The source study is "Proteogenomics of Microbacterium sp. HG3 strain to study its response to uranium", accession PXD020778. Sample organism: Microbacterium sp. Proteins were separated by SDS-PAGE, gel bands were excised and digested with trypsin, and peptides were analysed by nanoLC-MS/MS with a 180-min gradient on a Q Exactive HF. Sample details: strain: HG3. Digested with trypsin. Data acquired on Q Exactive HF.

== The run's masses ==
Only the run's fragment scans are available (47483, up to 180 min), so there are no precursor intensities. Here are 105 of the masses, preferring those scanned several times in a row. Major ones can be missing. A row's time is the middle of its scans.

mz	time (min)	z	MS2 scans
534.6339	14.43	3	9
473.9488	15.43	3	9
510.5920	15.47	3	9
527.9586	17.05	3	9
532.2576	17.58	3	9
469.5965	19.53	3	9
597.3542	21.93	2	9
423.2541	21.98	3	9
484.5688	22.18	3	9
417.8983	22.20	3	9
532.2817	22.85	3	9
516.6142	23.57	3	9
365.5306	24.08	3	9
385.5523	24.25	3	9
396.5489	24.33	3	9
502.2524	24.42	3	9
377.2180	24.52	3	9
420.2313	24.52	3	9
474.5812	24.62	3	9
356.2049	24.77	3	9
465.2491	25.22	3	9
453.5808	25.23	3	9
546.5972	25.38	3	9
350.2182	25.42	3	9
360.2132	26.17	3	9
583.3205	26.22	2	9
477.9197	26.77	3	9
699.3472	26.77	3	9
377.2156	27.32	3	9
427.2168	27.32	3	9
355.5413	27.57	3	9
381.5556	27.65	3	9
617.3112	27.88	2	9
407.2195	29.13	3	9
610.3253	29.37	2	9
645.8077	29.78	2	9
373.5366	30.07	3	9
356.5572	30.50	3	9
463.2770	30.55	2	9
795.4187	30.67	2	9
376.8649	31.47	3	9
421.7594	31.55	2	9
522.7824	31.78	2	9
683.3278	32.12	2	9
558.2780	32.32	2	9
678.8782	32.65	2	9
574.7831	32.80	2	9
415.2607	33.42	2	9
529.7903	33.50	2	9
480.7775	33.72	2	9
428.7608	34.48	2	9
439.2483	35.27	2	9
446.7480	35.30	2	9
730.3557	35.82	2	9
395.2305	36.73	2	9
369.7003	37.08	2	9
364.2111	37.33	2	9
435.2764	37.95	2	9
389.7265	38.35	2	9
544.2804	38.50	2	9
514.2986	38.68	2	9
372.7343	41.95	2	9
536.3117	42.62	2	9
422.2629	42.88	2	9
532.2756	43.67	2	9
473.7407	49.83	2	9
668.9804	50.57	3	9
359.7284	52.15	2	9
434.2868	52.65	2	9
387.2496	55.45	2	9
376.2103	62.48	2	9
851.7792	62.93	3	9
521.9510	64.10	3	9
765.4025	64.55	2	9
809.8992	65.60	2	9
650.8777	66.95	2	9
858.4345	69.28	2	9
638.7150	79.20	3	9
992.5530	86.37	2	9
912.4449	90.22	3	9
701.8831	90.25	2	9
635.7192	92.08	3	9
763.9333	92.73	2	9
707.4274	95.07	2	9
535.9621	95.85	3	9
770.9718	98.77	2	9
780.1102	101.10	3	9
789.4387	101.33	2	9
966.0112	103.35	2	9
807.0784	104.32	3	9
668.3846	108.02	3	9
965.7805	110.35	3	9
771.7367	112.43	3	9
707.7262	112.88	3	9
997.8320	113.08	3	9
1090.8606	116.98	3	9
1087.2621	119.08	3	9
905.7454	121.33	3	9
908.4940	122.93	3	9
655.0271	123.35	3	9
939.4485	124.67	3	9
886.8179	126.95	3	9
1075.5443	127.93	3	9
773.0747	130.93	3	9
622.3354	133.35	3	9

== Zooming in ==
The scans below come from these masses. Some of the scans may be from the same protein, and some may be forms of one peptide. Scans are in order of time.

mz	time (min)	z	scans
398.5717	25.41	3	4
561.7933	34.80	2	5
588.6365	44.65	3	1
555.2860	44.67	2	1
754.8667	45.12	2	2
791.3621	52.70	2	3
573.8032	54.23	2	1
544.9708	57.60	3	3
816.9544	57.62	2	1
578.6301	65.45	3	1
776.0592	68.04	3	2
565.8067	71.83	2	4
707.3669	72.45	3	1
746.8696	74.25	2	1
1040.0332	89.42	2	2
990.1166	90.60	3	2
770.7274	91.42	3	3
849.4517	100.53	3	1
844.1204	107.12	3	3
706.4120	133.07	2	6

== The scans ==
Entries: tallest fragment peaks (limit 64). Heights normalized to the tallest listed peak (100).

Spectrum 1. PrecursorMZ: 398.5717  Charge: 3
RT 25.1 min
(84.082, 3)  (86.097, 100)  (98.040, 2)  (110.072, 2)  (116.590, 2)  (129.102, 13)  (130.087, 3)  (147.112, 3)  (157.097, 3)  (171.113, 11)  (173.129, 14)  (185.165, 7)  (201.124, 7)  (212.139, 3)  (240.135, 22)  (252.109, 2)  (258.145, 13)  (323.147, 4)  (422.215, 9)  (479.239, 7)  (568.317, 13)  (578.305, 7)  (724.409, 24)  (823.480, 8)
Peak assignments: [(147.112, "y1"), (568.317, "y6"), (724.409, "y8"), (823.480, "y9"), (171.113, "b2"), (258.145, "b3"), (129.102, "y1-18"), (130.087, "y1-17"), (240.135, "b3-18"), (157.097, "internal-VG"), (173.129, "internal-SL-28"), (201.124, "internal-SL"), (252.109, "internal-GGH"), (323.147, "internal-GGHA"), (84.082, "imm K-17"), (86.097, "imm L/I"), (110.072, "imm H")]
Possible sequences:
- LGSLVGVGGHAVK [confident, 99%]

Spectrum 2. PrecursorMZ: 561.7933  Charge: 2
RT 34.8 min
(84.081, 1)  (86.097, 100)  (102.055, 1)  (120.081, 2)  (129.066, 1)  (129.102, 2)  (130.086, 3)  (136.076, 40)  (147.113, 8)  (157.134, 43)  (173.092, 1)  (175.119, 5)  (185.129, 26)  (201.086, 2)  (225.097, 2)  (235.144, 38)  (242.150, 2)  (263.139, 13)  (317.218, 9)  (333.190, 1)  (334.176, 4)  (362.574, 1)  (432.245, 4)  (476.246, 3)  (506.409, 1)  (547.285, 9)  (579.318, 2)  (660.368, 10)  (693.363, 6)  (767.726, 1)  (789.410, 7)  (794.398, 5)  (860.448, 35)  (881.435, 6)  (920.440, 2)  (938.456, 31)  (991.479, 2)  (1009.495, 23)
Peak assignments: [(175.119, "y1"), (476.246, "y4"), (547.285, "y5"), (660.368, "y6"), (789.410, "y7"), (860.448, "y8"), (263.139, "b2"), (334.176, "b3"), (235.144, "a2"), (157.134, "internal-LA-28"), (173.092, "internal-AT"), (185.129, "internal-LA"), (201.086, "internal-AE"), (86.097, "imm L/I"), (102.055, "imm E"), (136.076, "imm Y")]
Possible sequences:
- YVAELAEATR [confident, 99%]

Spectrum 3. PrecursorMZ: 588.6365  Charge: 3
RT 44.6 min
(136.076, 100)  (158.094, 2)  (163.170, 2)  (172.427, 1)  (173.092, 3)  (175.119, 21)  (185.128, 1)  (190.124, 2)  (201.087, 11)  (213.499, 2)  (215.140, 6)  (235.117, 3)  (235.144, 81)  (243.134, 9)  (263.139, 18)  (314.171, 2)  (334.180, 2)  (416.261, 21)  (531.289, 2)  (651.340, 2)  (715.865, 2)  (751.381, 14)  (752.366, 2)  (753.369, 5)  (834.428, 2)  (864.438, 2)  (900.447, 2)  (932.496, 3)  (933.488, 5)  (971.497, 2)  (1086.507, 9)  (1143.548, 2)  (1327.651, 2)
Against scan 2, this peptide measures about 641.32 Da heavier. Recurring here: scan 2's b2, b3 and y1.
Peak assignments: [(175.119, "y1"), (416.261, "y4"), (531.289, "y5"), (651.340, "y12(2+)"), (715.865, "y13(2+)"), (751.381, "y14(2+)"), (263.139, "b2"), (334.180, "b3"), (158.094, "y1-17"), (900.447, "y8-17"), (971.497, "y9-17"), (235.144, "a2"), (173.092, "internal-AT"), (185.128, "internal-LA"), (201.087, "internal-AE"), (215.140, "internal-EL-28"), (243.134, "internal-EL"), (314.171, "internal-AEL"), (136.076, "imm Y")]
Possible sequences:
- YVAELAEATREDGAIR [fairly confident, 90%]

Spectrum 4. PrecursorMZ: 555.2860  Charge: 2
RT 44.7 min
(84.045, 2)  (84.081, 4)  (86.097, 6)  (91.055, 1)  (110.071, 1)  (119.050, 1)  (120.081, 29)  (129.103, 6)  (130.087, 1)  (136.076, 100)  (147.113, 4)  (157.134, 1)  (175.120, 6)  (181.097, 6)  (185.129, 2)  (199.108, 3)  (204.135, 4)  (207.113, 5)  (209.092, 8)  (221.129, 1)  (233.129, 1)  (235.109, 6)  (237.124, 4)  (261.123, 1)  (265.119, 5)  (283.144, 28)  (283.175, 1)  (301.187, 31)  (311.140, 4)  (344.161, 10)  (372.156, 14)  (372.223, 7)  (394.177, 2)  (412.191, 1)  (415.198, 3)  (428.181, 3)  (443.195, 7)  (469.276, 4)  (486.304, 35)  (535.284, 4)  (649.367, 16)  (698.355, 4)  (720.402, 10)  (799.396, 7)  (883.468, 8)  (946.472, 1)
Peak assignments: [(175.120, "y1"), (486.304, "y4"), (649.367, "y5"), (720.402, "y6"), (883.468, "y7"), (372.223, "y3-17"), (469.276, "y4-17"), (209.092, "b2-18"), (372.156, "b3-18"), (443.195, "b4-18"), (199.108, "a2"), (207.113, "internal-YA-28"), (233.129, "internal-PY-28"), (235.109, "internal-YA"), (261.123, "internal-PY"), (84.045, "imm E-18"), (86.097, "imm L/I"), (136.076, "imm Y")]
Possible sequences:
- EPYAYPTLR [confident, 99%]
Probable second peptide in the scan: YFTYYAPGK, 2+, precursor 555.27. Ions: y1 147.113, y2 204.135, y3 301.187, b2 311.140, y5 535.284, y6 698.355, y7 799.396, y8 946.472

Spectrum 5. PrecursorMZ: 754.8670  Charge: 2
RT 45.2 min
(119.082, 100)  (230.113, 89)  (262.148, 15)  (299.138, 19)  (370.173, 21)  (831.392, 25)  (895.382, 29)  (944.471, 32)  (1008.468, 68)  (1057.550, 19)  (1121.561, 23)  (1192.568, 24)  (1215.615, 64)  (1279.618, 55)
Peak assignments: [(262.148, "y2"), (895.382, "y7"), (1008.468, "y8"), (1121.561, "y9"), (1279.618, "y11"), (230.113, "b2"), (944.471, "y8-64"), (1057.550, "y9-64"), (1215.615, "y11-64"), (299.138, "b3-18"), (370.173, "b4-18")]
Possible sequences:
- TQSALLEVM[Oxidation]EESR [confident, 99%]

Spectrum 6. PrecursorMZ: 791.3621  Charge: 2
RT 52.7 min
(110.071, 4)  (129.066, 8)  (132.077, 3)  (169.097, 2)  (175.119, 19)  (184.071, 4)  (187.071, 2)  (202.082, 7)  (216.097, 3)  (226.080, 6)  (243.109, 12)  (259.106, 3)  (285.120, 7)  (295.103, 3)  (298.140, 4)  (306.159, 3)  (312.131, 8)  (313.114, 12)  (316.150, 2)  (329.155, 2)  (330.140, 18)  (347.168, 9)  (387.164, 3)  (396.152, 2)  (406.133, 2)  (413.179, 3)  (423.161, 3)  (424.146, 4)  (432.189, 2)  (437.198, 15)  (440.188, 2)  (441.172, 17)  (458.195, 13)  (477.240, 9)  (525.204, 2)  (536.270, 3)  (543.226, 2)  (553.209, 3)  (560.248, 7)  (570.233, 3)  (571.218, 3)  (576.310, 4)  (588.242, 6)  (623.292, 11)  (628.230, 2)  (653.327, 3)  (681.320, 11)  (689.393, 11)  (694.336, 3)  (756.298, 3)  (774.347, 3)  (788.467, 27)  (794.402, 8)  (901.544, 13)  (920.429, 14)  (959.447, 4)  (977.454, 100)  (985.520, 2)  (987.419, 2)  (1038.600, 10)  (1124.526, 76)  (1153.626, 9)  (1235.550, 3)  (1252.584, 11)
Peak assignments: [(175.119, "y1"), (306.159, "y2"), (437.198, "y3"), (536.270, "y4"), (623.292, "y5"), (694.336, "y6"), (920.429, "y8"), (977.454, "y9"), (1124.526, "y10"), (1252.584, "y11"), (129.066, "b2"), (216.097, "b3"), (330.140, "b4"), (458.195, "b5"), (959.447, "y9-18"), (1235.550, "y11-17"), (312.131, "b4-18"), (313.114, "b4-17"), (440.188, "b5-18"), (441.172, "b5-17"), (588.242, "b6-17"), (169.097, "internal-PA"), (184.071, "internal-SN-18"), (187.071, "internal-GE"), (202.082, "internal-SN"), (243.109, "internal-NQ"), (259.106, "internal-GSN"), (298.140, "internal-EPA"), (387.164, "internal-GSNQ")]
Possible sequences:
- AGSNQFGEPASVMMR [confident, 99%]
Probable second peptide in the scan: VSEIDHIVLVGGSTR, 2+, precursor 791.43. Ions: b3 316.150, y5 477.240, y6 576.310, b6 681.320, y7 689.393, y8 788.467, b7 794.402, y9 901.544, y10 1038.600, y11 1153.626

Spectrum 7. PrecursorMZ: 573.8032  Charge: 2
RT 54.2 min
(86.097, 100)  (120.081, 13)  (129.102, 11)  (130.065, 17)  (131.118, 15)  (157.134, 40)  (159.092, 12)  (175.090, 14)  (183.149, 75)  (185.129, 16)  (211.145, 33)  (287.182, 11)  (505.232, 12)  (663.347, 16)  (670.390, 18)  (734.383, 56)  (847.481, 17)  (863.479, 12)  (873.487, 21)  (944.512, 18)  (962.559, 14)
Peak assignments: [(663.347, "y5"), (734.383, "y6"), (847.481, "y7"), (944.512, "y8"), (670.390, "y6-64"), (175.090, "a2"), (157.134, "internal-LA-28"), (183.149, "internal-PL-28"), (185.129, "internal-LA"), (211.145, "internal-PL"), (86.097, "imm L/I")]
Possible sequences:
- MAPLALEM[Oxidation]VR [fairly confident, 90%]

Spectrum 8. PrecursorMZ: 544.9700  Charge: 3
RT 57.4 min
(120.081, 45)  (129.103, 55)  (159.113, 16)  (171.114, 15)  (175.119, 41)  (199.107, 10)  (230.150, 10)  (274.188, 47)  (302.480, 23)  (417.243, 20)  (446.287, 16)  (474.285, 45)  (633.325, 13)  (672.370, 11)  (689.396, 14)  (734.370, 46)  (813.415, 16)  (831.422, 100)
Peak assignments: [(175.119, "y1"), (417.243, "y3"), (633.325, "y5"), (734.370, "y6"), (831.422, "y7"), (230.150, "b2"), (689.396, "b6"), (813.415, "y7-18"), (672.370, "b6-17"), (171.114, "internal-PT-28"), (199.107, "internal-PT"), (120.081, "imm F")]
Possible sequences:
- TKVFVNLPTTDLER [confident, 99%]

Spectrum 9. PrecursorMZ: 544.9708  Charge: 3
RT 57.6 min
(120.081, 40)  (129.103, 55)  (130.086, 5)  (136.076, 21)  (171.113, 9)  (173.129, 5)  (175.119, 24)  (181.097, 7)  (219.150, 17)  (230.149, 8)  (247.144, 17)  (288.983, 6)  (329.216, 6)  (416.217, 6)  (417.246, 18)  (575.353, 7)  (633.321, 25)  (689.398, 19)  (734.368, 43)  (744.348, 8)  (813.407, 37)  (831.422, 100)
The same precursor as scan 8 and at about the same time. The peaks in common include that scan's b2, b6, y1, y3, y5, y6 and y7.
Peak assignments: [(175.119, "y1"), (417.246, "y3"), (633.321, "y5"), (734.368, "y6"), (831.422, "y7"), (416.217, "y7(2+)"), (230.149, "b2"), (329.216, "b3"), (575.353, "b5"), (689.398, "b6"), (813.407, "y7-18"), (219.150, "internal-VF-28"), (247.144, "internal-VF"), (120.081, "imm F")]
Possible sequences:
- TKVFVNLPTTDLER [confident, 99%]

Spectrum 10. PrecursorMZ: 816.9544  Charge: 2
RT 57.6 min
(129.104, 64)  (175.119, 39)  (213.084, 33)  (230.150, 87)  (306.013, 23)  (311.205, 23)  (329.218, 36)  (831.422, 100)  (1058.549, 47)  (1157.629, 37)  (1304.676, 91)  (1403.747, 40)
Same neutral mass as scan 9, at another charge and at about the same time. The peaks in common include scan 9's b2, b3, y1 and y7.
Peak assignments: [(175.119, "y1"), (831.422, "y7"), (1058.549, "y9"), (1157.629, "y10"), (1304.676, "y11"), (1403.747, "y12"), (230.150, "b2"), (329.218, "b3"), (311.205, "b3-18")]
Possible sequences:
- TKVFVNLPTTDLER [fairly confident, 90%]

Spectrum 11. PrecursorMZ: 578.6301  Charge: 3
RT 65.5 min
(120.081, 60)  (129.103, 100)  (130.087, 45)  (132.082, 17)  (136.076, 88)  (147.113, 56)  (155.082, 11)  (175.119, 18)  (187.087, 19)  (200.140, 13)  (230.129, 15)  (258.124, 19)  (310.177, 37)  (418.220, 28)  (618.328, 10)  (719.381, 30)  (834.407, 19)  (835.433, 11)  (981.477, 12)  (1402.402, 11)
Peak assignments: [(175.119, "y1"), (418.220, "y3"), (618.328, "y5"), (719.381, "y6"), (834.407, "y7"), (981.477, "y8"), (258.124, "b2"), (230.129, "a2"), (120.081, "imm F")]
Possible sequences:
- AWAKPGAAFDTSIGWR [fairly confident, 90%]

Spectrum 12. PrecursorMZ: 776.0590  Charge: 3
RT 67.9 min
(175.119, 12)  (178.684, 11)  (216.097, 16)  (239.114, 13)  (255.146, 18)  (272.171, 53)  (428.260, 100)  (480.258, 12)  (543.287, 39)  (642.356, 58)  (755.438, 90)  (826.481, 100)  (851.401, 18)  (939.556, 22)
Peak assignments: [(175.119, "y1"), (272.171, "y2"), (428.260, "y4"), (543.287, "y5"), (642.356, "y6"), (755.438, "y7"), (826.481, "y8"), (939.556, "y9"), (239.114, "b2"), (480.258, "b4"), (851.401, "b7"), (255.146, "y2-17")]
Possible sequences:
- HTQLQENFGANM[Oxidation]LAIVDGVPR [confident, 99%]

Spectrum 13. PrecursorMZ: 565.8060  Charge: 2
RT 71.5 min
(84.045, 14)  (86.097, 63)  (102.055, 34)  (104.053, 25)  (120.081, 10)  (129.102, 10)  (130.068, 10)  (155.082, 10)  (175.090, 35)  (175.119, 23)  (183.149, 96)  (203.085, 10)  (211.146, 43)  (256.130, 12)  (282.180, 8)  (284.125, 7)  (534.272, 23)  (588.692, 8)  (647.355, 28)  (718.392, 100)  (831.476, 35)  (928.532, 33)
Compared with scan 7, this peptide measures about 15.99 Da lighter. Shifted by that mass: scan 7's y5 to 647.355, y6 to 718.392, y7 to 831.476, y8 to 928.532.
Peak assignments: [(175.119, "y1"), (534.272, "y4"), (647.355, "y5"), (718.392, "y6"), (831.476, "y7"), (928.532, "y8"), (203.085, "b2"), (175.090, "a2"), (183.149, "internal-PL-28"), (211.146, "internal-PL"), (282.180, "internal-APL"), (84.045, "imm E-18"), (86.097, "imm L/I"), (102.055, "imm E"), (104.053, "imm M")]
Possible sequences:
- MAPLALEMVR [confident, 99%]

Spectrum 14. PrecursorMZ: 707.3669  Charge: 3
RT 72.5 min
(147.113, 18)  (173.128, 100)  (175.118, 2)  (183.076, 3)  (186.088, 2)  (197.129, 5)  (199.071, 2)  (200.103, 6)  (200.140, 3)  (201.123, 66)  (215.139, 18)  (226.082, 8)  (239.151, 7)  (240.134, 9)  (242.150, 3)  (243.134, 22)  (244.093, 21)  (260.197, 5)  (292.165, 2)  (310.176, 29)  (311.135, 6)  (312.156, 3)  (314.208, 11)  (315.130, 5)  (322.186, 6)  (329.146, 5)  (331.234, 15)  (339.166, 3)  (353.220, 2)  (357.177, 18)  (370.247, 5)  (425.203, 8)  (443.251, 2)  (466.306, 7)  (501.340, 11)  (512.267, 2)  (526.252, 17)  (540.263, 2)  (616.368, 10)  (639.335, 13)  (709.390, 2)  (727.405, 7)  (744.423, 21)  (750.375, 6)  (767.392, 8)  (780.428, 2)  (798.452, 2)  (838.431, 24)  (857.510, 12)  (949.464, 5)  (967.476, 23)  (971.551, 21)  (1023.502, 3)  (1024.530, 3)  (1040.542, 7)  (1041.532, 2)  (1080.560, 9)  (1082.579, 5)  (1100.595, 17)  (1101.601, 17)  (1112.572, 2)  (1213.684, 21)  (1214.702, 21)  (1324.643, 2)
Peak assignments: [(147.113, "y1"), (310.176, "y2"), (425.203, "y3"), (526.252, "y4"), (639.335, "y5"), (767.392, "y6"), (838.431, "y7"), (967.476, "y8"), (1080.560, "y9"), (370.247, "b3"), (1040.542, "b9"), (292.165, "y2-18"), (750.375, "y6-17"), (949.464, "y8-18"), (239.151, "b2-18"), (240.134, "b2-17"), (353.220, "b3-17"), (466.306, "b4-17"), (709.390, "b6-17"), (780.428, "b7-17"), (311.135, "internal-EAQ-18"), (315.130, "internal-DQA"), (329.146, "internal-EAQ"), (357.177, "internal-IDQ")]
Possible sequences:
- QKIIDQANELEAQITDYK [confident, 99%]

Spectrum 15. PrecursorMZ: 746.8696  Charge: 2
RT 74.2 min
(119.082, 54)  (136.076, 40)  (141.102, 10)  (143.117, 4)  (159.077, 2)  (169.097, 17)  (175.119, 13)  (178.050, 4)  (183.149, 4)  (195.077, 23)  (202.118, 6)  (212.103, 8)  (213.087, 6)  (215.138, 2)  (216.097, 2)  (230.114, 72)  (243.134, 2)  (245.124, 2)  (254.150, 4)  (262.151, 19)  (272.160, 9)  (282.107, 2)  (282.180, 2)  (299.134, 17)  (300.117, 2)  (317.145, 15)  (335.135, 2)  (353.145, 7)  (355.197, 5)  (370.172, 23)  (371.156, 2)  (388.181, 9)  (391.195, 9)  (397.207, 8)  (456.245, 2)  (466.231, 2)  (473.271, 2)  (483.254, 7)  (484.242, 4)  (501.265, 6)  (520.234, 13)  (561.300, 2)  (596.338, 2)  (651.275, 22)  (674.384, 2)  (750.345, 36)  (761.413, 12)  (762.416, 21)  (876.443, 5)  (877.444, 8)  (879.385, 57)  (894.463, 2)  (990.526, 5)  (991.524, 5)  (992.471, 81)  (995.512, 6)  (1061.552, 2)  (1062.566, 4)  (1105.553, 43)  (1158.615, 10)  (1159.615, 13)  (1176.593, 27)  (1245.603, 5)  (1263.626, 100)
Compared with scan 5, this peptide measures about 15.99 Da lighter. The peaks in common include that scan's b2 and y2. Moved by the same mass: scan 5's y7 to 879.385, y8 to 992.471, y9 to 1105.553, y11 to 1263.626.
Peak assignments: [(175.119, "y1"), (262.151, "y2"), (391.195, "y3"), (520.234, "y4"), (651.275, "y5"), (750.345, "y6"), (879.385, "y7"), (992.471, "y8"), (1105.553, "y9"), (1176.593, "y10"), (1263.626, "y11"), (230.114, "b2"), (317.145, "b3"), (388.181, "b4"), (501.265, "b5"), (245.124, "y2-17"), (1245.603, "y11-18"), (212.103, "b2-18"), (213.087, "b2-17"), (299.134, "b3-18"), (300.117, "b3-17"), (370.172, "b4-18"), (371.156, "b4-17"), (483.254, "b5-18"), (484.242, "b5-17"), (596.338, "b6-18"), (202.118, "a2"), (473.271, "a5"), (159.077, "internal-SA"), (215.138, "internal-LE-28"), (216.097, "internal-QS"), (243.134, "internal-LE"), (254.150, "internal-SAL-18"), (272.160, "internal-SAL")]
Possible sequences:
- TQSALLEVMEESR [confident, 99%]

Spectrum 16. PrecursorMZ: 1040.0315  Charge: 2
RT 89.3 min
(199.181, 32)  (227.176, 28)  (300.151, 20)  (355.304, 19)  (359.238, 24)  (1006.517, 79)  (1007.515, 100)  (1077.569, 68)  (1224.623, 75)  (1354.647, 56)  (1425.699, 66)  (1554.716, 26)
Peak assignments: [(359.238, "y3"), (1006.517, "y10"), (1224.623, "y12"), (227.176, "b2"), (199.181, "a2")]
Possible sequences:
- LLLDAEAEFAGTSSDTVIAR [fairly confident, 90%]

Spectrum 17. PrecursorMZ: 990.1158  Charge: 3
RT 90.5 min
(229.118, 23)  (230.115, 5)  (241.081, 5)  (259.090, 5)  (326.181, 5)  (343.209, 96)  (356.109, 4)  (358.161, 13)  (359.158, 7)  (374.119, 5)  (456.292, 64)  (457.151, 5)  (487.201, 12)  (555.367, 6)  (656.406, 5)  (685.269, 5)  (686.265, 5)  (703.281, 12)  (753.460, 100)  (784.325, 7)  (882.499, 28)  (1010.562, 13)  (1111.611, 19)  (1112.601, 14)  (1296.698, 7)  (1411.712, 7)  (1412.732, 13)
Peak assignments: [(343.209, "y3"), (456.292, "y4"), (555.367, "y5"), (656.406, "y6"), (753.460, "y7"), (882.499, "y8"), (1010.562, "y9"), (1111.611, "y10"), (1296.698, "y12"), (1411.712, "y13"), (229.118, "b2"), (358.161, "b3"), (487.201, "b4"), (703.281, "b6"), (326.181, "y3-17"), (685.269, "b6-18"), (784.325, "b7-18"), (230.115, "internal-QT"), (241.081, "internal-EE-18"), (259.090, "internal-EE"), (356.109, "internal-EED-18"), (359.158, "internal-TQE"), (374.119, "internal-EED")]
Possible sequences:
- DIEEDTVDFTDNYDGQTQEPTVLPAR [confident, 99%]

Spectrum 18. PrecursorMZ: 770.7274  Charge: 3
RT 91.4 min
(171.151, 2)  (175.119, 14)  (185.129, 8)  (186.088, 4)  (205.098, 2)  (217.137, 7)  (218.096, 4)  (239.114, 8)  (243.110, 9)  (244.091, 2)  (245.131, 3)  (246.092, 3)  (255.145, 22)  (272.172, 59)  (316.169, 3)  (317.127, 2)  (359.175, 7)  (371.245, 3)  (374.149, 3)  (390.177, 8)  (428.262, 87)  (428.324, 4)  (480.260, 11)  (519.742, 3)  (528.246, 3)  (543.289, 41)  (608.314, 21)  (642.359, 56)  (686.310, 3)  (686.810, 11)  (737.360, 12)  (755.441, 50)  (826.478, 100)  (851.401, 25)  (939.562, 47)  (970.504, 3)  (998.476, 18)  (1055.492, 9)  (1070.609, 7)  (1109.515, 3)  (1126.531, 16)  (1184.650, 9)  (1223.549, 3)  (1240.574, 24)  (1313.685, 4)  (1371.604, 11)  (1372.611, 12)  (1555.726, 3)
Against scan 12, the neutral mass is about 15.99 Da lighter. Recurring here: that scan's y1, y2, y4, y5, y6, y7, y8 and y9.
Peak assignments: [(175.119, "y1"), (272.172, "y2"), (371.245, "y3"), (428.262, "y4"), (543.289, "y5"), (642.359, "y6"), (755.441, "y7"), (826.478, "y8"), (939.562, "y9"), (1070.609, "y10"), (1184.650, "y11"), (239.114, "b2"), (480.260, "b4"), (608.314, "b5"), (737.360, "b6"), (851.401, "b7"), (998.476, "b8"), (1055.492, "b9"), (528.246, "b9(2+)"), (1126.531, "b10"), (1240.574, "b11"), (1371.604, "b12"), (686.310, "b12(2+)"), (1555.726, "b14"), (255.145, "y2-17"), (519.742, "b9-17(2+)"), (1109.515, "b10-17"), (1223.549, "b11-17"), (185.129, "internal-LA"), (186.088, "internal-AN"), (205.098, "internal-FG"), (217.137, "internal-ML-28"), (218.096, "internal-NM-28"), (243.110, "internal-GAN"), (244.091, "internal-EN"), (245.131, "internal-ML"), (246.092, "internal-NM"), (316.169, "internal-MLA"), (317.127, "internal-ANM"), (359.175, "internal-NML"), (374.149, "internal-GANM"), (390.177, "internal-NFGA"), (1372.611, "b12 M+1")]
Possible sequences:
- HTQLQENFGANMLAIVDGVPR [confident, 99%]

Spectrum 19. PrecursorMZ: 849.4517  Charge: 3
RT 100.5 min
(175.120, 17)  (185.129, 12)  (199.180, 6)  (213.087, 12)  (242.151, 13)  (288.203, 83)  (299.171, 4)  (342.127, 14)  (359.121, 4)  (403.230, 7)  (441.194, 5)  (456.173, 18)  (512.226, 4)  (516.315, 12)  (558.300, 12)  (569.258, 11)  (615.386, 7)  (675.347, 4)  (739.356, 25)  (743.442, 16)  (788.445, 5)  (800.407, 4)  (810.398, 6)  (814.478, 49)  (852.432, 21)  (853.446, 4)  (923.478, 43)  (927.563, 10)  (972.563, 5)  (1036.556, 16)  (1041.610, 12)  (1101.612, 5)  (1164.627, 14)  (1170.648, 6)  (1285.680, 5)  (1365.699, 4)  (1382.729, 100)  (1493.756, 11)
Peak assignments: [(175.120, "y1"), (288.203, "y2"), (403.230, "y3"), (516.315, "y4"), (615.386, "y5"), (743.442, "y6"), (814.478, "y7"), (927.563, "y8"), (1041.610, "y9"), (1170.648, "y10"), (1285.680, "y11"), (1382.729, "y12"), (342.127, "b3"), (441.194, "b4"), (512.226, "b5"), (739.356, "b7"), (852.432, "b8"), (923.478, "b9"), (1036.556, "b10"), (1164.627, "b11"), (810.398, "b15(2+)"), (1365.699, "y12-17"), (1493.756, "y13-17"), (788.445, "b8-64"), (972.563, "b10-64"), (185.129, "internal-LA"), (213.087, "internal-PD"), (242.151, "internal-LQ"), (299.171, "internal-ANL"), (359.121, "internal-DEN"), (456.173, "internal-PDEN"), (569.258, "internal-PDENI")]
Possible sequences:
- GM[Oxidation]HVANLLALQPDENIAQVLDIR [confident, 99%]

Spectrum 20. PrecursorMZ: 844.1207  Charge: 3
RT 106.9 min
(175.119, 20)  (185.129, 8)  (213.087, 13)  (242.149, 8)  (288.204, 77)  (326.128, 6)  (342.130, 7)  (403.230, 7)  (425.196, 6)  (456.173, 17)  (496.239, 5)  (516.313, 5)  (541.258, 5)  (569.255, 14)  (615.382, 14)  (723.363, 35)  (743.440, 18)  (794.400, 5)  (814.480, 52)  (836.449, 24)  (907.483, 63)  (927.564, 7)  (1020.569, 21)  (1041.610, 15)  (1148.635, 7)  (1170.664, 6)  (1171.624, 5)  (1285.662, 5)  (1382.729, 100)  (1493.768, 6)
Against scan 19, the neutral mass is about 15.99 Da lighter. Shared peaks include that scan's y5, y6, y7, y8, y9, y10, y11 and y12. Moved by the same mass: scan 19's b3 to 326.128, b4 to 425.196, b5 to 496.239, b7 to 723.363, b8 to 836.449.
Peak assignments: [(175.119, "y1"), (288.204, "y2"), (403.230, "y3"), (516.313, "y4"), (615.382, "y5"), (743.440, "y6"), (814.480, "y7"), (927.564, "y8"), (1041.610, "y9"), (1170.664, "y10"), (1285.662, "y11"), (1382.729, "y12"), (326.128, "b3"), (425.196, "b4"), (496.239, "b5"), (723.363, "b7"), (836.449, "b8"), (907.483, "b9"), (1020.569, "b10"), (1148.635, "b11"), (1493.768, "y13-17"), (185.129, "internal-LA"), (213.087, "internal-PD"), (242.149, "internal-LQ"), (342.130, "internal-PDE"), (456.173, "internal-PDEN"), (569.255, "internal-PDENI")]
Possible sequences:
- GMHVANLLALQPDENIAQVLDIR [confident, 99%]

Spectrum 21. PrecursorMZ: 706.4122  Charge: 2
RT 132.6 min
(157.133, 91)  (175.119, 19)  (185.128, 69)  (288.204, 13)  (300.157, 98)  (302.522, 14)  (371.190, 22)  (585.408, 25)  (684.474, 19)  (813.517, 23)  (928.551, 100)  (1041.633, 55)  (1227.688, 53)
Peak assignments: [(175.119, "y1"), (288.204, "y2"), (585.408, "y5"), (684.474, "y6"), (813.517, "y7"), (928.551, "y8"), (1041.633, "y9"), (1227.688, "y11"), (185.128, "b2"), (300.157, "b3"), (371.190, "b4"), (157.133, "a2")]
Possible sequences:
- ALDALDEVIALIR [confident, 99%]

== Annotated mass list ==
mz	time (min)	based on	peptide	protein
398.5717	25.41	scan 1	LGSLVGVGGHAVK	-
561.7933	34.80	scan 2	YVAELAEATR	MoxR-like ATPase (A0A4Y4B8H6)
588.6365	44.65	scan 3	YVAELAEATREDGAIR	MoxR-like ATPase (A0A4Y4B8H6)
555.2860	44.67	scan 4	EPYAYPTLR	-
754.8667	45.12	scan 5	TQSALLEVM[Oxidation]EESR	MoxR-like ATPase (A0A4Y4B8H6)
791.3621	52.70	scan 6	AGSNQFGEPASVMMR	-
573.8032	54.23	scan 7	MAPLALEM[Oxidation]VR	gyrA
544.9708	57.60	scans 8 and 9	TKVFVNLPTTDLER	-
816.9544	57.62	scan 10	TKVFVNLPTTDLER	-
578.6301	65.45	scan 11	AWAKPGAAFDTSIGWR	Acetyl-CoA C-acyltransferase (A0AAJ6ARV3)
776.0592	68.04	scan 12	HTQLQENFGANM[Oxidation]LAIVDGVPR	gyrA
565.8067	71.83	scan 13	MAPLALEMVR	gyrA
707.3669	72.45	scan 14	QKIIDQANELEAQITDYK	gyrA
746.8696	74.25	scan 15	TQSALLEVMEESR	MoxR-like ATPase (A0A4Y4B8H6)
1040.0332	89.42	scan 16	LLLDAEAEFAGTSSDTVIAR	MoxR-like ATPase (A0A4Y4B8H6)
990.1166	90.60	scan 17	DIEEDTVDFTDNYDGQTQEPTVLPAR	gyrA
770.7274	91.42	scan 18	HTQLQENFGANMLAIVDGVPR	gyrA
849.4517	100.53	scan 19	GM[Oxidation]HVANLLALQPDENIAQVLDIR	gyrA
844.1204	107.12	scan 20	GMHVANLLALQPDENIAQVLDIR	gyrA
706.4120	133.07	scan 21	ALDALDEVIALIR	gyrA

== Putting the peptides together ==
- Scans 2, 3, 5, 15 and 16: 4 peptides of MoxR-like ATPase (MLI01_16150, A0A4Y4B8H6, Microbacterium maritypicum). These scans cover residues 122-134, 231-246 and 290-309 of its 323 residues.
- Scans 7, 12, 13, 14, 17, 18, 19, 20 and 21: 6 peptides of DNA gyrase subunit A (gyrA, A0ACD4B600, Microbacterium maritypicum). These scans cover residues 135-170, 334-354, 397-409, 449-466 and 594-616 of its 851 residues.